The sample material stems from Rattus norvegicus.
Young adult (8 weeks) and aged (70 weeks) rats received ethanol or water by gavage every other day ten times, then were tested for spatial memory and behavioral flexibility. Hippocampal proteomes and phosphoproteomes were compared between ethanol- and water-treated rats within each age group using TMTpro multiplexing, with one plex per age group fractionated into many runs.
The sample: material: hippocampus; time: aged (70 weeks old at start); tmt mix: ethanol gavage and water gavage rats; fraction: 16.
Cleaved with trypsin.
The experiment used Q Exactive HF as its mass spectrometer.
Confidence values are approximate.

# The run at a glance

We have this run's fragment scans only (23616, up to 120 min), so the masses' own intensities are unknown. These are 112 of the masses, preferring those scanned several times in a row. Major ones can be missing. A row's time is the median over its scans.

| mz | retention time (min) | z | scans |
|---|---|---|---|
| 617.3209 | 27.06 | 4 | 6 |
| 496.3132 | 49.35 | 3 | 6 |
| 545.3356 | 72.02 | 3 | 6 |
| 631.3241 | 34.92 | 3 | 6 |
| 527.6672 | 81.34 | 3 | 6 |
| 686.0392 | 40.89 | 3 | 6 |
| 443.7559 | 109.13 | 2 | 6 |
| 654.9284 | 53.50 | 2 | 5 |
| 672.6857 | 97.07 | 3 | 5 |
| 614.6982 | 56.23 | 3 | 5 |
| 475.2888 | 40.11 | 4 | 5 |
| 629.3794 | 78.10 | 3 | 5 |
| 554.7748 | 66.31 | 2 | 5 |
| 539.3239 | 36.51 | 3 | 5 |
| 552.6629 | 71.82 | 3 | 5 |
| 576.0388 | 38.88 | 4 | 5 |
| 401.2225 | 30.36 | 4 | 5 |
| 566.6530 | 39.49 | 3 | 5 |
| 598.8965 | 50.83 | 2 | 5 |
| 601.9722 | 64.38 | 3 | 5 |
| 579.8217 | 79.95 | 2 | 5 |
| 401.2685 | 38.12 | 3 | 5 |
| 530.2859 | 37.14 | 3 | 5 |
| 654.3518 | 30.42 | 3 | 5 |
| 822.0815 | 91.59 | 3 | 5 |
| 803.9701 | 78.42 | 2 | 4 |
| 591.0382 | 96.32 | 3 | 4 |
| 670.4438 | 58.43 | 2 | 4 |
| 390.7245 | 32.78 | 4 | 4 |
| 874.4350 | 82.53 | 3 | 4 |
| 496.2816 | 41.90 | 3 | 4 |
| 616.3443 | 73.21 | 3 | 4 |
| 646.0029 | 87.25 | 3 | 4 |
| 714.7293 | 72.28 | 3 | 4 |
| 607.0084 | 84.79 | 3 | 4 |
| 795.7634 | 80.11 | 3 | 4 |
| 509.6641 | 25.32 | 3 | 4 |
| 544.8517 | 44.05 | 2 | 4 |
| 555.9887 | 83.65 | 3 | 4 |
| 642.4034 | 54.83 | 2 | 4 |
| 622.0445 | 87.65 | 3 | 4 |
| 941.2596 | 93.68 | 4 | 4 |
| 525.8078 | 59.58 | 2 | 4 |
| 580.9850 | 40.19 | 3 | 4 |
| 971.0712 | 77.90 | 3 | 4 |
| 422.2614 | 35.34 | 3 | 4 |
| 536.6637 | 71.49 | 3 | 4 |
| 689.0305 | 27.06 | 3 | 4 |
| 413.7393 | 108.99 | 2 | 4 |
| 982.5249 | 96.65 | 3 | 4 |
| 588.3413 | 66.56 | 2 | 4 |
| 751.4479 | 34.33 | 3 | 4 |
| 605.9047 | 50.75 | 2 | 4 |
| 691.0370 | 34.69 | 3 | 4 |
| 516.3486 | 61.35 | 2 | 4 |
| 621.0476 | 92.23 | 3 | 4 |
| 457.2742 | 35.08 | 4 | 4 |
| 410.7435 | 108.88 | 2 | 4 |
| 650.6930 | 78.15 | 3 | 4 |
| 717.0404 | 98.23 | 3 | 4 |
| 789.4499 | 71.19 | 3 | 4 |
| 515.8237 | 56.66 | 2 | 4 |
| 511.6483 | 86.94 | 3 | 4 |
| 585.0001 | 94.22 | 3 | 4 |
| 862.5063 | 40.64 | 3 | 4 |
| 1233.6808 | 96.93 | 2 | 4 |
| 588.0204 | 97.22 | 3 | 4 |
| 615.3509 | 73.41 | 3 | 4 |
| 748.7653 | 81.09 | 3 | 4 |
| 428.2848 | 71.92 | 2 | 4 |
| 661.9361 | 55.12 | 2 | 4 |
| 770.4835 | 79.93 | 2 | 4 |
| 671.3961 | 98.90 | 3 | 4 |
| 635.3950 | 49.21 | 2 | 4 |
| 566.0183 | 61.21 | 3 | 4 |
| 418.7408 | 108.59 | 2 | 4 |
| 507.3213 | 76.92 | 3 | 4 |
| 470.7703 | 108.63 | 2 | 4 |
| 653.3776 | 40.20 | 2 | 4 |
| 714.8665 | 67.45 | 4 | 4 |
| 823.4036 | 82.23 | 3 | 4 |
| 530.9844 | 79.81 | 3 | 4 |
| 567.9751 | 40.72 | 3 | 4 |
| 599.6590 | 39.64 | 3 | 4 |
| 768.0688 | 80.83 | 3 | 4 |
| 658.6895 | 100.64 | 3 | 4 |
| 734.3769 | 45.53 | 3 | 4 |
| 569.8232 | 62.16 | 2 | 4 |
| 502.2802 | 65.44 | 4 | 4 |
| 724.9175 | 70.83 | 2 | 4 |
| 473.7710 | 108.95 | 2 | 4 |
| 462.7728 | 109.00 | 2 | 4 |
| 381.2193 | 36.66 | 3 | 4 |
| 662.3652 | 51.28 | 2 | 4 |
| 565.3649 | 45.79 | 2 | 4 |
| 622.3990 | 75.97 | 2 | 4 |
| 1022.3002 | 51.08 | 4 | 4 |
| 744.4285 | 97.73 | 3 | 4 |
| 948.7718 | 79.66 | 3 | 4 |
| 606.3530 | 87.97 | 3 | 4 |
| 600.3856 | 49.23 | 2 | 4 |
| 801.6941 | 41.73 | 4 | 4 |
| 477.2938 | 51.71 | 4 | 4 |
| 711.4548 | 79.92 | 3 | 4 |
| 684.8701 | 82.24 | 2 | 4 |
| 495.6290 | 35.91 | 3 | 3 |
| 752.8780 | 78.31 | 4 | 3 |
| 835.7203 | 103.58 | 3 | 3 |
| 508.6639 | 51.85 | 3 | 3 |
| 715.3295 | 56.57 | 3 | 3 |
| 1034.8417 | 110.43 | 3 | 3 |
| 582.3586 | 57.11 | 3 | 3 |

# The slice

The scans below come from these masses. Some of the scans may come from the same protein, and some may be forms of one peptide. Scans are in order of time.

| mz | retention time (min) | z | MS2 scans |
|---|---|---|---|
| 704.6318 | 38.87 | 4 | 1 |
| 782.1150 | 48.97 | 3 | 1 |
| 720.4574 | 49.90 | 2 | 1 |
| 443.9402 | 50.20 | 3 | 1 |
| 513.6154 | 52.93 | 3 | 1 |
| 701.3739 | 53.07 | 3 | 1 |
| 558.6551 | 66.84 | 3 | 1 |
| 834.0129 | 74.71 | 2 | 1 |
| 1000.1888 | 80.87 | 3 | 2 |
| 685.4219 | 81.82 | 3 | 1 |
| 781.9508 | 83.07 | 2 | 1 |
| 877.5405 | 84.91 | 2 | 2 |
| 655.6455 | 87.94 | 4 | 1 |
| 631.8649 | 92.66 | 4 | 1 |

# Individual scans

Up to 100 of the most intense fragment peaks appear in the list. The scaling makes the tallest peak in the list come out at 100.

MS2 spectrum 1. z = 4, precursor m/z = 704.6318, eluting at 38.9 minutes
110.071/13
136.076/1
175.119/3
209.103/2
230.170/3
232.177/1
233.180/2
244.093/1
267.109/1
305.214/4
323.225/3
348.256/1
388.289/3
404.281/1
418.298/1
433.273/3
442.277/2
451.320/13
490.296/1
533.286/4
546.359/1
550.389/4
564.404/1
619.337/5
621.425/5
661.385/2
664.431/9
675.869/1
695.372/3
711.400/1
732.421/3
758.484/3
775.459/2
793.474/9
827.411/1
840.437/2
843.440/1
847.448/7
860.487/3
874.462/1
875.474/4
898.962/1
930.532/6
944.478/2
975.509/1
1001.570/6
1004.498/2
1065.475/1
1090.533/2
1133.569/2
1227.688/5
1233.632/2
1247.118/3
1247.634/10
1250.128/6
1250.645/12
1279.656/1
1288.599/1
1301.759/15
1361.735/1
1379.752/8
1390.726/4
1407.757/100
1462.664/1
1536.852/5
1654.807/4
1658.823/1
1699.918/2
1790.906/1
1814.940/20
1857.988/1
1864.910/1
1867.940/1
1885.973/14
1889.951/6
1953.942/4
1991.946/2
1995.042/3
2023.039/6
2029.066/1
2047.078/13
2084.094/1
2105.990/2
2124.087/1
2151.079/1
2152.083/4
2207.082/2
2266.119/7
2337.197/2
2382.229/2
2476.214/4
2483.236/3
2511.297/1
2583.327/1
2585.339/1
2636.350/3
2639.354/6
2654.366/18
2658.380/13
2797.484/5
Possible sequences:
1. (tmtpro)-QGELDQEK(tmtpro)YDAHENVK(tmtpro) - 99%
Annotation: b10 = 1814.940; b11 = 1885.973; y1 = 451.320; imm(H) = 110.071; y3 = 664.431; y4 = 793.474; b5 = 847.448; b14 = 2266.119; y5 = 930.532; b12 = 2023.039; y6 = 1001.570; b8 = 1536.852; b3 = 619.337; y2 = 550.389; b13 = 2152.083; intact tag = 305.214; y12+++ = 695.372; a12 = 1995.042; b4 = 732.421; b1 = 433.273; b9 = 1699.918; y4-H2O = 775.459; internal EK(tmtpro)YD = 840.437; b14++ = 1133.569; internal K(tmtpro)YD = 711.400; imm(Y) = 136.076; b6 = 975.509; b10-H2O++ = 898.962; y12 = 2084.094; y8 = 1279.656; a11 = 1857.988; b2 = 490.296; a13 = 2124.087

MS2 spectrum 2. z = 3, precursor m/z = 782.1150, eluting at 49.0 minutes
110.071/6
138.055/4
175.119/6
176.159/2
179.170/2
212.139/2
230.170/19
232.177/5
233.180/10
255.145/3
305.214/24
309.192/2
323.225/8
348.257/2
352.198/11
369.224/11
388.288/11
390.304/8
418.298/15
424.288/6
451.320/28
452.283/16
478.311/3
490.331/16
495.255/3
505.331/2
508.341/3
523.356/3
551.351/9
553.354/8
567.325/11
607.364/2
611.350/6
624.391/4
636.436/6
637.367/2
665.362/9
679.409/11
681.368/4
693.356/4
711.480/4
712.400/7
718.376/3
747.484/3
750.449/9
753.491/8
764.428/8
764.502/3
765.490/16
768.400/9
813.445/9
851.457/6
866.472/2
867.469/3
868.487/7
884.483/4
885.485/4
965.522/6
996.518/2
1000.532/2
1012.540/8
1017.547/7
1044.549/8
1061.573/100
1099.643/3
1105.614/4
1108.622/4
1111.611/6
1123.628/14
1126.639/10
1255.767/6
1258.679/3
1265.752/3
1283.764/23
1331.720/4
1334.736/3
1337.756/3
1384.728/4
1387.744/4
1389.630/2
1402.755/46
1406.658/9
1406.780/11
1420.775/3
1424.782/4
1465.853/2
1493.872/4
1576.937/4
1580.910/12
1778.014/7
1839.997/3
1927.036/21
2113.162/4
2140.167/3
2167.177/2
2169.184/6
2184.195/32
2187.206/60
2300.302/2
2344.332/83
Possible sequences:
1. (tmtpro)-ISC(cam)VSK(tmtpro)PPVSNPTPPR - 99%
Annotation: y10 = 1061.573; precursor = 2344.332; intact tag = 305.214; b6 = 1283.764; y15 = 1927.036; b1 = 418.298; y12 = 1580.910; y5 = 567.325; y3-NH3 = 352.198; y3 = 369.224; b3 = 665.362; y7 = 768.400; b4 = 764.428; a1 = 390.304; y10-NH3 = 1044.549; b11 = 1778.014; a6 = 1255.767; y1 = 175.119; b5 = 851.457; y11 = 1493.872; y6 = 681.368; b9 = 1576.937; y14 = 1839.997; b6-H2O = 1265.752; internal PPVSN = 495.255; y8 = 867.469; y2-NH3 = 255.145; b2 = 505.331; a3 = 637.367

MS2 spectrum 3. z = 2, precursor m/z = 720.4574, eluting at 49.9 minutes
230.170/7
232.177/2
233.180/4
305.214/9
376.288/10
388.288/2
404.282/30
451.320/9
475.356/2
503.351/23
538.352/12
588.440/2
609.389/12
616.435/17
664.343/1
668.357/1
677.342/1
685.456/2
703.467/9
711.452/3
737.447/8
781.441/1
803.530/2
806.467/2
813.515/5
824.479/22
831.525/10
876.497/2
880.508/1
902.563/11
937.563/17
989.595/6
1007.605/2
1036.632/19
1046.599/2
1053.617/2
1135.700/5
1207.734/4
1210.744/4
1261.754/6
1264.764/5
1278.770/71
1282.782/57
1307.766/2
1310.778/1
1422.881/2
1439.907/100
Possible sequences:
1. (tmtpro)-VVLSQASK(tmtpro) - 99%
Annotation: precursor = 1439.907; b1 = 404.282; b2 = 503.351; y5 = 824.479; y7 = 1036.632; b3 = 616.435; y6 = 937.563; y3 = 609.389; y2 = 538.352; b6 = 902.563; a1 = 376.288; b5 = 831.525; b4 = 703.467; intact tag = 305.214; y1 = 451.320; y4 = 737.447; b7 = 989.595; b5-H2O = 813.515; precursor-H2O++ = 711.452; a5 = 803.530; b4-H2O = 685.456; a2 = 475.356; y5-H2O = 806.467; a3 = 588.440

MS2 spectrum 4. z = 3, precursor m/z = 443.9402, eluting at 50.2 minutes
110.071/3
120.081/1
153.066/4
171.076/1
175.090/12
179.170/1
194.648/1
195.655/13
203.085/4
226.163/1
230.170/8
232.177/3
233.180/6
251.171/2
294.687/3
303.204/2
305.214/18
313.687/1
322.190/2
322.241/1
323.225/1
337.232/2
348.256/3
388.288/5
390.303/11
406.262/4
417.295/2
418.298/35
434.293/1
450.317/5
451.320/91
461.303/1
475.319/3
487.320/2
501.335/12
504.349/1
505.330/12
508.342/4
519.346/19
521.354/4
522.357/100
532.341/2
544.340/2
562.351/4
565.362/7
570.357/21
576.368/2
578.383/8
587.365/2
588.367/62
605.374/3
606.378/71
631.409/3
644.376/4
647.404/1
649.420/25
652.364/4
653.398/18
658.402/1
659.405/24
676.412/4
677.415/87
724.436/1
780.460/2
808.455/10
Possible sequences:
1. (tmtpro)-ITSAMAK(tmtpro) - 99%
Annotation: y2 = 522.357; y1 = 451.320; b4 = 677.415; b3 = 606.378; b3-H2O = 588.367; b1 = 418.298; a4 = 649.420; b4-H2O = 659.405; b2 = 519.346; y3 = 653.398; intact tag = 305.214; y2-NH3 = 505.330; internal AM-CO = 175.090; b2-H2O = 501.335; a1 = 390.303; b5 = 808.455; a3 = 578.383; internal AM = 203.085; a5 = 780.460; y4 = 724.436; y1++ = 226.163; y2-H2O = 504.349; y1-NH3 = 434.293

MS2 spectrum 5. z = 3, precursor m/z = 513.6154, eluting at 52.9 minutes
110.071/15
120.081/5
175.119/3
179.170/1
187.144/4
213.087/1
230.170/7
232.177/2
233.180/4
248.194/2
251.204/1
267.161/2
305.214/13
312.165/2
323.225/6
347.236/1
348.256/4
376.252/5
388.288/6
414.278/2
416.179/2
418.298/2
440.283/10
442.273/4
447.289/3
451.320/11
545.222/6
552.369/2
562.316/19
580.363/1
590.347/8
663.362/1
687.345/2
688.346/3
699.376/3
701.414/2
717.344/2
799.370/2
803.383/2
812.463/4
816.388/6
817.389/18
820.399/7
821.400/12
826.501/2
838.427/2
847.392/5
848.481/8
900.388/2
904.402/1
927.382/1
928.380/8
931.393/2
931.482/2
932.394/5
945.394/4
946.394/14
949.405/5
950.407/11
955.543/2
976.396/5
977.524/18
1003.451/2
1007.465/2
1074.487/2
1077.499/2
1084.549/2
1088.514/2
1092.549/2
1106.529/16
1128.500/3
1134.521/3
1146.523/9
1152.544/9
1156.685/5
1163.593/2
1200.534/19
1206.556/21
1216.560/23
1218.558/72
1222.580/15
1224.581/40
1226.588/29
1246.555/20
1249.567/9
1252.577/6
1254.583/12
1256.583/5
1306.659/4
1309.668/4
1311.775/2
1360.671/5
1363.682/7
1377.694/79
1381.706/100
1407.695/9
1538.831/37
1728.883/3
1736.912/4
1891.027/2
Possible sequences:
1. (tmtpro)-AADEFVEK(tmtpro) plus a sodium ion in place of a proton (+21.982 Da), site not determined - 40%
Annotation: precursor = 1538.831; b3 = 562.316; y5 = 977.524; intact tag = 305.214; y1 = 451.320; y4 = 848.481; imm(F) = 120.081; b1 = 376.252; a1 = 348.256; b2 = 447.289; y7 = 1163.593; y6 = 1092.549; y3 = 701.414; b7 = 1088.514; b5 = 838.427

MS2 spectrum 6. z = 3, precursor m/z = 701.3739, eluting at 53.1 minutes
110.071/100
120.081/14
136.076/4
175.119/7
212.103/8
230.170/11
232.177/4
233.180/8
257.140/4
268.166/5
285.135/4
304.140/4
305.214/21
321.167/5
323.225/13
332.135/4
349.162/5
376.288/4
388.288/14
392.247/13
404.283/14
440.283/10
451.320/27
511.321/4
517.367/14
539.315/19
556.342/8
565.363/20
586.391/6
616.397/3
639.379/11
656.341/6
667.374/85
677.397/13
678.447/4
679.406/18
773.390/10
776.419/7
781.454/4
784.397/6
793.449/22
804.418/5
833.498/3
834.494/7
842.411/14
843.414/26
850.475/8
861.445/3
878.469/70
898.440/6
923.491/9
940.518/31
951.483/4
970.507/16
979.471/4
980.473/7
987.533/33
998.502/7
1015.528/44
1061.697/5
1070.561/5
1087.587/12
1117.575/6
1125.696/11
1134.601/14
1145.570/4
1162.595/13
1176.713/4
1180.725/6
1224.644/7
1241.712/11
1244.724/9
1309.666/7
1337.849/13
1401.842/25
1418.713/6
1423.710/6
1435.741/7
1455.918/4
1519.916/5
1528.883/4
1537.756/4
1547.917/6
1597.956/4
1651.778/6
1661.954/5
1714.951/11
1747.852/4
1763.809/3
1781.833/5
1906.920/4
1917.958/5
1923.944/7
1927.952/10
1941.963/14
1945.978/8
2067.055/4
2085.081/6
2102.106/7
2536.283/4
Possible sequences:
1. (tmtpro)-SFQPNHFFNNNK(tmtpro) - 99%
Annotation: imm(H) = 110.071; b3 = 667.374; b5 = 878.469; b6 = 1015.528; a6 = 987.533; y5 = 940.518; y1 = 451.320; y4 = 793.449; intact tag = 305.214; y2 = 565.363; b2 = 539.315; y3 = 679.406; imm(F) = 120.081; a7 = 1134.601; b1 = 392.247; b7 = 1162.595; y6 = 1087.587; a3 = 639.379; y5-NH3 = 923.491; internal PN = 212.103; a5 = 850.475; y7 = 1224.644; b6-NH3 = 998.502; y9 = 1435.741; precursor = 2102.106; b8 = 1309.666; y4-NH3 = 776.419; y9-NH3 = 1418.713; b9 = 1423.710; y6-NH3 = 1070.561; internal PNH = 349.162; internal HF-CO = 257.140; internal HF = 285.135; a2 = 511.321; b7-NH3 = 1145.570; b10 = 1537.756; b5-NH3 = 861.445

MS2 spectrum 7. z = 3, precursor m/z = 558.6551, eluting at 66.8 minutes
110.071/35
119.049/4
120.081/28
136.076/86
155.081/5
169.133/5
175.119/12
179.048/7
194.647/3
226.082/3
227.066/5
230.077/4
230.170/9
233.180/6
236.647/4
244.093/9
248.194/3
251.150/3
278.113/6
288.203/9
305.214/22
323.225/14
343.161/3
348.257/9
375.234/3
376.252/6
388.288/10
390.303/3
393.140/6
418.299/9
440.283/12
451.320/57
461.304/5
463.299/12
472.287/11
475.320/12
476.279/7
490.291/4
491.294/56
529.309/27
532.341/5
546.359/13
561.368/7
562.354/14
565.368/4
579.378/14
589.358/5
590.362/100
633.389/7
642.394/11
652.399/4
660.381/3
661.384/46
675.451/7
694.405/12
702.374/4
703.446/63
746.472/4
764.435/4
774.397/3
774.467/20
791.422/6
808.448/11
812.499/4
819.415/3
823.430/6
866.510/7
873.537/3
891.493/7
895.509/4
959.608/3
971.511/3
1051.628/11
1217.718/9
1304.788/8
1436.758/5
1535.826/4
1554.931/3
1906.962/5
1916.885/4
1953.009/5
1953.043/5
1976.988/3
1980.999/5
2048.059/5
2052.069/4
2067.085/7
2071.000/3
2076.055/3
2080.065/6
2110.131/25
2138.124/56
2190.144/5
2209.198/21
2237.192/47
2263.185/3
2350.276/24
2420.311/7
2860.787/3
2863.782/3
Possible sequences:
1. (tmtpro)-WVIYNDQK(tmtpro) - 99%
Annotation: b2 = 590.362; imm(Y) = 136.076; b3 = 703.446; y1 = 451.320; b1 = 491.294; intact tag = 305.214; y2 = 579.378; y2-NH3 = 562.354; a1 = 463.299; y3 = 694.405; y4 = 808.448; y2-H2O = 561.368; a3 = 675.451; b4 = 866.510; y4-NH3 = 791.422; internal YND = 393.140; y5 = 971.511

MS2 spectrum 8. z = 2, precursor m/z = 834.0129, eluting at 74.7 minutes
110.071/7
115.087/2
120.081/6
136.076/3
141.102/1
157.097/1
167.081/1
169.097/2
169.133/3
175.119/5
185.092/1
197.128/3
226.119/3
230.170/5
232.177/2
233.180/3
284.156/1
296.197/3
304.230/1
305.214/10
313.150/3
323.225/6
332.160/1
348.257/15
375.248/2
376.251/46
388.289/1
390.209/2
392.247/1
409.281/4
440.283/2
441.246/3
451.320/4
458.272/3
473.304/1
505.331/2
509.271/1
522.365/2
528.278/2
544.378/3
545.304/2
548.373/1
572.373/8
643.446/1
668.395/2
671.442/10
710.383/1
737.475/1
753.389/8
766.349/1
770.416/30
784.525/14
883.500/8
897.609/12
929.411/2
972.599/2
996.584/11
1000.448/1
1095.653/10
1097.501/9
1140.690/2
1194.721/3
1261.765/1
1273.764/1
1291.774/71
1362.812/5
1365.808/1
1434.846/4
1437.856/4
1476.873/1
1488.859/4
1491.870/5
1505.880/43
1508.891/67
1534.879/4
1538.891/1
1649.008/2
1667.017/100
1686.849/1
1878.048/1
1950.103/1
Possible sequences:
1. (tmtpro)-APVVLIPQSPVSR - 99%
Annotation: precursor = 1667.017; y12 = 1291.774; b1 = 376.251; y7 = 770.416; a1 = 348.257; b5 = 784.525; b6 = 897.609; y9 = 996.584; b4 = 671.442; y10 = 1095.653; intact tag = 305.214; y7-NH3 = 753.389; b3 = 572.373; y8 = 883.500; y1 = 175.119; internal PVVL = 409.281; y4 = 458.272; internal PVV = 296.197; internal PQ = 226.119; internal PQS = 313.150; internal PV = 197.128; y4-NH3 = 441.246; a3 = 544.378; internal PV-CO = 169.133; y11 = 1194.721; y5 = 545.304; internal PVVLI = 522.365; y5-NH3 = 528.278; internal PQSPV = 509.271; internal SP = 185.092; y12-H2O = 1273.764; b2 = 473.304; internal SP-H2O = 167.081; a4 = 643.446; internal SP-CO = 157.097

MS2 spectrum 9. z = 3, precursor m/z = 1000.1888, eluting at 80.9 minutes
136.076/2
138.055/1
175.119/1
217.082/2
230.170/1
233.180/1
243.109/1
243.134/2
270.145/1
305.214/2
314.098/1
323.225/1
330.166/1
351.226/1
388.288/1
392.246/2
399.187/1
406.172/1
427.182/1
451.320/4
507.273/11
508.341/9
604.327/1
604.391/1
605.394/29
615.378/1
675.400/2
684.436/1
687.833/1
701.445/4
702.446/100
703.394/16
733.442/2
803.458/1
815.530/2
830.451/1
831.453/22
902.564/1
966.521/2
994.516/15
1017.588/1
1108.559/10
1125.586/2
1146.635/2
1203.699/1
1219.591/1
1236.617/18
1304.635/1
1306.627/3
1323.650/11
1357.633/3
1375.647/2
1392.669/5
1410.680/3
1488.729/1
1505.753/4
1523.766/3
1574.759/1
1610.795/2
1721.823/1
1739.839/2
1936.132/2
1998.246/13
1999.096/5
Possible sequences:
1. (tmtpro)-SDPVQYNQSSLSEIEDSLPPGK(tmtpro) - 99%
Annotation: y4 = 702.446; y3 = 605.394; b5 = 831.453; b8 = 1236.617; b4 = 703.394; b6 = 994.516; b2 = 507.273; b9 = 1323.650; b7 = 1108.559; y2 = 508.341; b10-H2O = 1392.669; b11-H2O = 1505.753; y1 = 451.320; b11 = 1523.766; b10 = 1410.680; b9-NH3 = 1306.627; b12 = 1610.795; a4 = 675.400; y5 = 815.530; b1 = 392.246; imm(Y) = 136.076; b13 = 1739.839; intact tag = 305.214; internal EI = 243.134; internal SE = 217.082; a6 = 966.521; y8 = 1146.635; internal QYN = 406.172; internal LSE = 330.166; b8-NH3 = 1219.591; a5 = 803.458; internal NQ = 243.109; y7 = 1017.588; y4-H2O = 684.436; b3 = 604.327; y6 = 902.564; b13-H2O = 1721.823

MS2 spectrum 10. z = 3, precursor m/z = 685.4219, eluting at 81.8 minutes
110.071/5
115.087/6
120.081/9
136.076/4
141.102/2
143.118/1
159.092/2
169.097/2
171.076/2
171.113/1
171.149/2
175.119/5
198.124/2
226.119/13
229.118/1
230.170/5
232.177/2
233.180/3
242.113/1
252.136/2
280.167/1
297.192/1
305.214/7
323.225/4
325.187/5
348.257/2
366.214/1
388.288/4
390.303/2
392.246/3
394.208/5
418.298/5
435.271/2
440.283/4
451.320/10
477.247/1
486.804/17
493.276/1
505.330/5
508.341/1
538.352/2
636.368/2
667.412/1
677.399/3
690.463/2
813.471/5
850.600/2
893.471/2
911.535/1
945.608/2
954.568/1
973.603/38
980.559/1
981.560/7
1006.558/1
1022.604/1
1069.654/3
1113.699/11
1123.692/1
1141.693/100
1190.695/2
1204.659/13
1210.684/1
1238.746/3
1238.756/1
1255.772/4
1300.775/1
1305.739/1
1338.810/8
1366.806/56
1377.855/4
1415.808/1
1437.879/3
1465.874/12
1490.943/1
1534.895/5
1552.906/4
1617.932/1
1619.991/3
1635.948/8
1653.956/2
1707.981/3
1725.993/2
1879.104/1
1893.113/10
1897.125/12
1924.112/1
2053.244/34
Possible sequences:
1. (tmtpro)-LK(tmtpro)PTLSEIELFR - 90%
Annotation: y10 = 1204.659; imm(F) = 120.081; intact tag = 305.214; b1 = 418.298; y1 = 175.119; b7 = 1377.855; y5 = 677.399; b9 = 1619.991; y3 = 435.271; b2 = 850.600; y7 = 893.471; a1 = 390.303; b8 = 1490.943; y8 = 1006.558

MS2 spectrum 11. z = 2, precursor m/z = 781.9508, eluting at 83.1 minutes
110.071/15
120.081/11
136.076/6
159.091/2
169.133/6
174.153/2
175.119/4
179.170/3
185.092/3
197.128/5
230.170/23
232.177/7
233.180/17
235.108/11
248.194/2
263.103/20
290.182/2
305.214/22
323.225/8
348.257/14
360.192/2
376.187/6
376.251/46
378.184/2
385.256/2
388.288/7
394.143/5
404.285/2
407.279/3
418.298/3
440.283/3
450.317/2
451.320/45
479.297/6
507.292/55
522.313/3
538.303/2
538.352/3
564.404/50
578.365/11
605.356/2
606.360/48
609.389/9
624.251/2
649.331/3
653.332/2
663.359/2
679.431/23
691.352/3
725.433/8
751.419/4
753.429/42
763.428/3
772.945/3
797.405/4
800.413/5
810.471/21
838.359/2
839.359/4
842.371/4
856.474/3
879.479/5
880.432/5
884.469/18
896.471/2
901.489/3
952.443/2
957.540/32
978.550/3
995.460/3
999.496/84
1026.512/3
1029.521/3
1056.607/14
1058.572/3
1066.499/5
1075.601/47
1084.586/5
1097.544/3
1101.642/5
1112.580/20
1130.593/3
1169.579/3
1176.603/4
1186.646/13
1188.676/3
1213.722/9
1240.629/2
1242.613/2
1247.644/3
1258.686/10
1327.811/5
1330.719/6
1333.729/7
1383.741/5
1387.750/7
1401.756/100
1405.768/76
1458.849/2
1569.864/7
Possible sequences:
1. (tmtpro)-AMVFMDIK(tmtpro) - 99%
Annotation: b6 = 999.496; b2 = 507.292; y2 = 564.404; b3 = 606.360; b1 = 376.251; y1 = 451.320; b4 = 753.429; y5 = 957.540; y3 = 679.431; intact tag = 305.214; y4 = 810.471; b7 = 1112.580; b5 = 884.469; y6 = 1056.607; a1 = 348.257; a3 = 578.365; imm(F) = 120.081; a4 = 725.433; a2 = 479.297; a7 = 1084.586; internal FMD = 394.143; a5 = 856.474; precursor-H2O++ = 772.945; internal MVF = 378.184

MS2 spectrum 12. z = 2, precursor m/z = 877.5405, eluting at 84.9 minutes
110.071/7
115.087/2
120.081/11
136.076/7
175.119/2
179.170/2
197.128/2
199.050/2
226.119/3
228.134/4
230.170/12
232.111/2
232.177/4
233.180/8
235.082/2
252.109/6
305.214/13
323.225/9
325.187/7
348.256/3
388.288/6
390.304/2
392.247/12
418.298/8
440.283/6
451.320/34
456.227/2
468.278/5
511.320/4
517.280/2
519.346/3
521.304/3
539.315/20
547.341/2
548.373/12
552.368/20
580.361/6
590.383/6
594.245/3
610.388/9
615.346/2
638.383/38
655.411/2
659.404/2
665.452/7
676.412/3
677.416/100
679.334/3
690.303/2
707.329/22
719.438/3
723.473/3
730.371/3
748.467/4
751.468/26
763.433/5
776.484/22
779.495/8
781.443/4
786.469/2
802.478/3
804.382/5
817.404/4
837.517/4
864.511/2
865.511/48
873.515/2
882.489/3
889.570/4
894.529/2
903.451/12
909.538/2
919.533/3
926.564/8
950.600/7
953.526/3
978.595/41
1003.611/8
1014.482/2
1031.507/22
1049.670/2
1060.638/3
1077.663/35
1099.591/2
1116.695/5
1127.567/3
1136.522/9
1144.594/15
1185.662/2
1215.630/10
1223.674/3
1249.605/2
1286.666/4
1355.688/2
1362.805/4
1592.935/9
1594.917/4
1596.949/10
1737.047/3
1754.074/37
Possible sequences:
1. (tmtpro)-SFVINIVPEK(tmtpro) - 99%
Annotation: y3 = 677.416; b5 = 865.511; b6 = 978.595; b3 = 638.383; precursor = 1754.074; b7 = 1077.663; y1 = 451.320; b4 = 751.468; y4 = 776.484; b2 = 539.315; intact tag = 305.214; b1 = 392.247; imm(F) = 120.081; a3 = 610.388; y6 = 1003.611; a6 = 950.600; internal VINI = 440.283; y2 = 580.361; y7 = 1116.695; a2 = 511.320; internal IN = 228.134; a5 = 837.517; y5 = 889.570; a4 = 723.473; b2-H2O = 521.304; b7-NH3 = 1060.638; a7 = 1049.670; y3-H2O = 659.404; internal VP = 197.128

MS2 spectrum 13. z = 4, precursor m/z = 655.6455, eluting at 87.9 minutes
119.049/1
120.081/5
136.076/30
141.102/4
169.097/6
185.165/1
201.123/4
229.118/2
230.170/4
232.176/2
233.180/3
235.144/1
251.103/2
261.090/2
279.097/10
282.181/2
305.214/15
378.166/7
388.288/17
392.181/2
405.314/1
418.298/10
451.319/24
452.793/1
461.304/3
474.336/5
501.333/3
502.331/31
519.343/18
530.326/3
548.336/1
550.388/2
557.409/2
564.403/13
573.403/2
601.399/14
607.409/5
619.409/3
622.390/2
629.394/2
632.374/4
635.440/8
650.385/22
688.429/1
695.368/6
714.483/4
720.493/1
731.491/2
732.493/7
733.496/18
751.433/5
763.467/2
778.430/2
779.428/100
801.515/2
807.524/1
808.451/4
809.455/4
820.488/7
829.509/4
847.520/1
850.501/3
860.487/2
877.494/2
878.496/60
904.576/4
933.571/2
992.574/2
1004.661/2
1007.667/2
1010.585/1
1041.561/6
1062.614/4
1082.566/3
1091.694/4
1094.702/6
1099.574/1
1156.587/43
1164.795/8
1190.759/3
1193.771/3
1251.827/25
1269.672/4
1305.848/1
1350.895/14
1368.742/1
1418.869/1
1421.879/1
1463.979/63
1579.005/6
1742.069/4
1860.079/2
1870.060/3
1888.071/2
Possible sequences:
1. (tmtpro)-ITMEVYDLVSK(tmtpro)PAIK(tmtpro) - 99%
Annotation: b4 = 779.428; y8 = 1463.979; b5 = 878.496; b7 = 1156.587; imm(Y) = 136.076; y6 = 1251.827; y1 = 451.319; b3 = 650.385; b2 = 519.343; intact tag = 305.214; internal K(tmtpro)PA = 601.399; y7 = 1350.895; y2 = 564.403; b1 = 418.298; internal YD = 279.097; y5 = 1164.795; y3 = 635.440; internal VYD = 378.166; y4 = 732.493; b6 = 1041.561; internal PA = 169.097; y9 = 1579.005; a4 = 751.433; b3-H2O = 632.374; y10 = 1742.069; y4-H2O = 714.483; b8 = 1269.672; internal EV-CO = 201.123; internal PA-CO = 141.102; b2-H2O = 501.333; b11-H2O = 1870.060; a5 = 850.501; internal VSK(tmtpro) = 619.409; b5-H2O = 860.487; internal EV = 229.118; b11 = 1888.071; internal ME = 261.090; internal EVY = 392.181; internal PAI = 282.181; a3 = 622.390; internal YD-CO = 251.103; a11 = 1860.079; b9 = 1368.742; internal SK(tmtpro)PA = 688.429

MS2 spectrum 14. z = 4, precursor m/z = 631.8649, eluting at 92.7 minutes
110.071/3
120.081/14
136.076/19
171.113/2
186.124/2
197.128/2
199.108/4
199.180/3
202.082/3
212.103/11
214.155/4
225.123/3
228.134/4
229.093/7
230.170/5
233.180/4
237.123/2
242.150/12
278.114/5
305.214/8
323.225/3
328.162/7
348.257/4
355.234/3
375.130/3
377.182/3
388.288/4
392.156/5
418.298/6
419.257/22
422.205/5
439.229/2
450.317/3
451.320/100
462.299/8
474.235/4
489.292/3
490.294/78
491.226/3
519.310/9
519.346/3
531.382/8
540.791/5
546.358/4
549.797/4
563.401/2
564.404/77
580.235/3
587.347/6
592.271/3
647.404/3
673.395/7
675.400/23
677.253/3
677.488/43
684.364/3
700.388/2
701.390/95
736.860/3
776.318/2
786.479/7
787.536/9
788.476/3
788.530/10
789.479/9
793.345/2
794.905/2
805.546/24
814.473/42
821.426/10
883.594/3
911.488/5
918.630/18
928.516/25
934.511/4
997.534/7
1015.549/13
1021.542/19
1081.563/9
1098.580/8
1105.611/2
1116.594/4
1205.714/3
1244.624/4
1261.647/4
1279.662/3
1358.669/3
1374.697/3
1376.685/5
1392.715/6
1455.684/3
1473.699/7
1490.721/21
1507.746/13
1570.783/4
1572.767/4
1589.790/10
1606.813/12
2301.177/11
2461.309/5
Possible sequences:
1. (tmtpro)-NAPNLNSTYNNVLQLIK(tmtpro) - 99%
Annotation: y1 = 451.320; b4 = 701.390; b2 = 490.294; y2 = 564.404; y3 = 677.488; b5 = 814.473; b6 = 928.516; y4 = 805.546; b1 = 419.257; b11-NH3 = 1490.721; imm(Y) = 136.076; y5 = 918.630; b7 = 1015.549; b11 = 1507.746; internal LQ = 242.150; b12 = 1606.813; internal PN = 212.103; b12-NH3 = 1589.790; y4-H2O = 787.536; a2 = 462.299; b8-H2O = 1098.580; intact tag = 305.214; a4 = 673.395; b7-H2O = 997.534; a5 = 786.479; internal NN = 229.093; internal NNV = 328.162; b3 = 587.347; b10-NH3 = 1376.685; internal YN = 278.114; b6-NH3 = 911.488; internal YNN = 392.156; b9-H2O = 1261.647; internal LQ-CO = 214.155; b8 = 1116.594; internal NL = 228.134; internal YNNV = 491.226; b9 = 1279.662; internal LQL = 355.234; b4-NH3 = 684.364; internal NS = 202.082; internal PNLN = 439.229

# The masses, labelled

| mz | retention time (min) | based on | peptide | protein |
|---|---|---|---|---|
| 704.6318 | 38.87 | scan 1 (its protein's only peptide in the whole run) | (tmtpro)-QGELDQEK(tmtpro)YDAHENVK(tmtpro) | Rabl2 (rests on one peptide) |
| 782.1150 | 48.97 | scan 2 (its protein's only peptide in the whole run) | (tmtpro)-ISC(cam)VSK(tmtpro)PPVSNPTPPR | Map2k3 (rests on one peptide) |
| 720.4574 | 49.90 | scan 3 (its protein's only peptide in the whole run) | (tmtpro)-VVLSQASK(tmtpro) | Sec31a (rests on one peptide) |
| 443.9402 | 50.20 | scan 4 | (tmtpro)-ITSAMAK(tmtpro) | Vps13a |
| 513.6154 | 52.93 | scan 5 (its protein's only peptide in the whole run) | (tmtpro)-AADEFVEK(tmtpro), carrying a sodium ion in place of a proton (+21.982 Da) at an undetermined site (only a guess) | Hadh, if the peptide is right (rests on one peptide) |
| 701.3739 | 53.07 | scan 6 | (tmtpro)-SFQPNHFFNNNK(tmtpro) | Vps13a |
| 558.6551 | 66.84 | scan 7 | (tmtpro)-WVIYNDQK(tmtpro) | Usp5 |
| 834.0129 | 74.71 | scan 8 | (tmtpro)-APVVLIPQSPVSR | Vps13a |
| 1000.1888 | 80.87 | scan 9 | (tmtpro)-SDPVQYNQSSLSEIEDSLPPGK(tmtpro) | Vps13a |
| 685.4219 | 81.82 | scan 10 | (tmtpro)-LK(tmtpro)PTLSEIELFR | Snrnp200 |
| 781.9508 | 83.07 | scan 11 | (tmtpro)-AMVFMDIK(tmtpro) | Vps13a |
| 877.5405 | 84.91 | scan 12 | (tmtpro)-SFVINIVPEK(tmtpro) | Vps13a |
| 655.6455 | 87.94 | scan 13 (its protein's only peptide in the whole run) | (tmtpro)-ITMEVYDLVSK(tmtpro)PAIK(tmtpro) | Cd48 (rests on one peptide) |
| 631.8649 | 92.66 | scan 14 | (tmtpro)-NAPNLNSTYNNVLQLIK(tmtpro) | Vps13a |

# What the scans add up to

- Scans 4, 6, 8, 9, 11, 12 and 14: 7 peptides of Vacuolar protein sorting 13 homolog A (Vps13a, A0A8I6A4A2). These scans cover residues 751-758, 968-984, 1211-1223, 2069-2078, 2240-2251, 2415-2436 and 2917-2923 of its 3167 residues.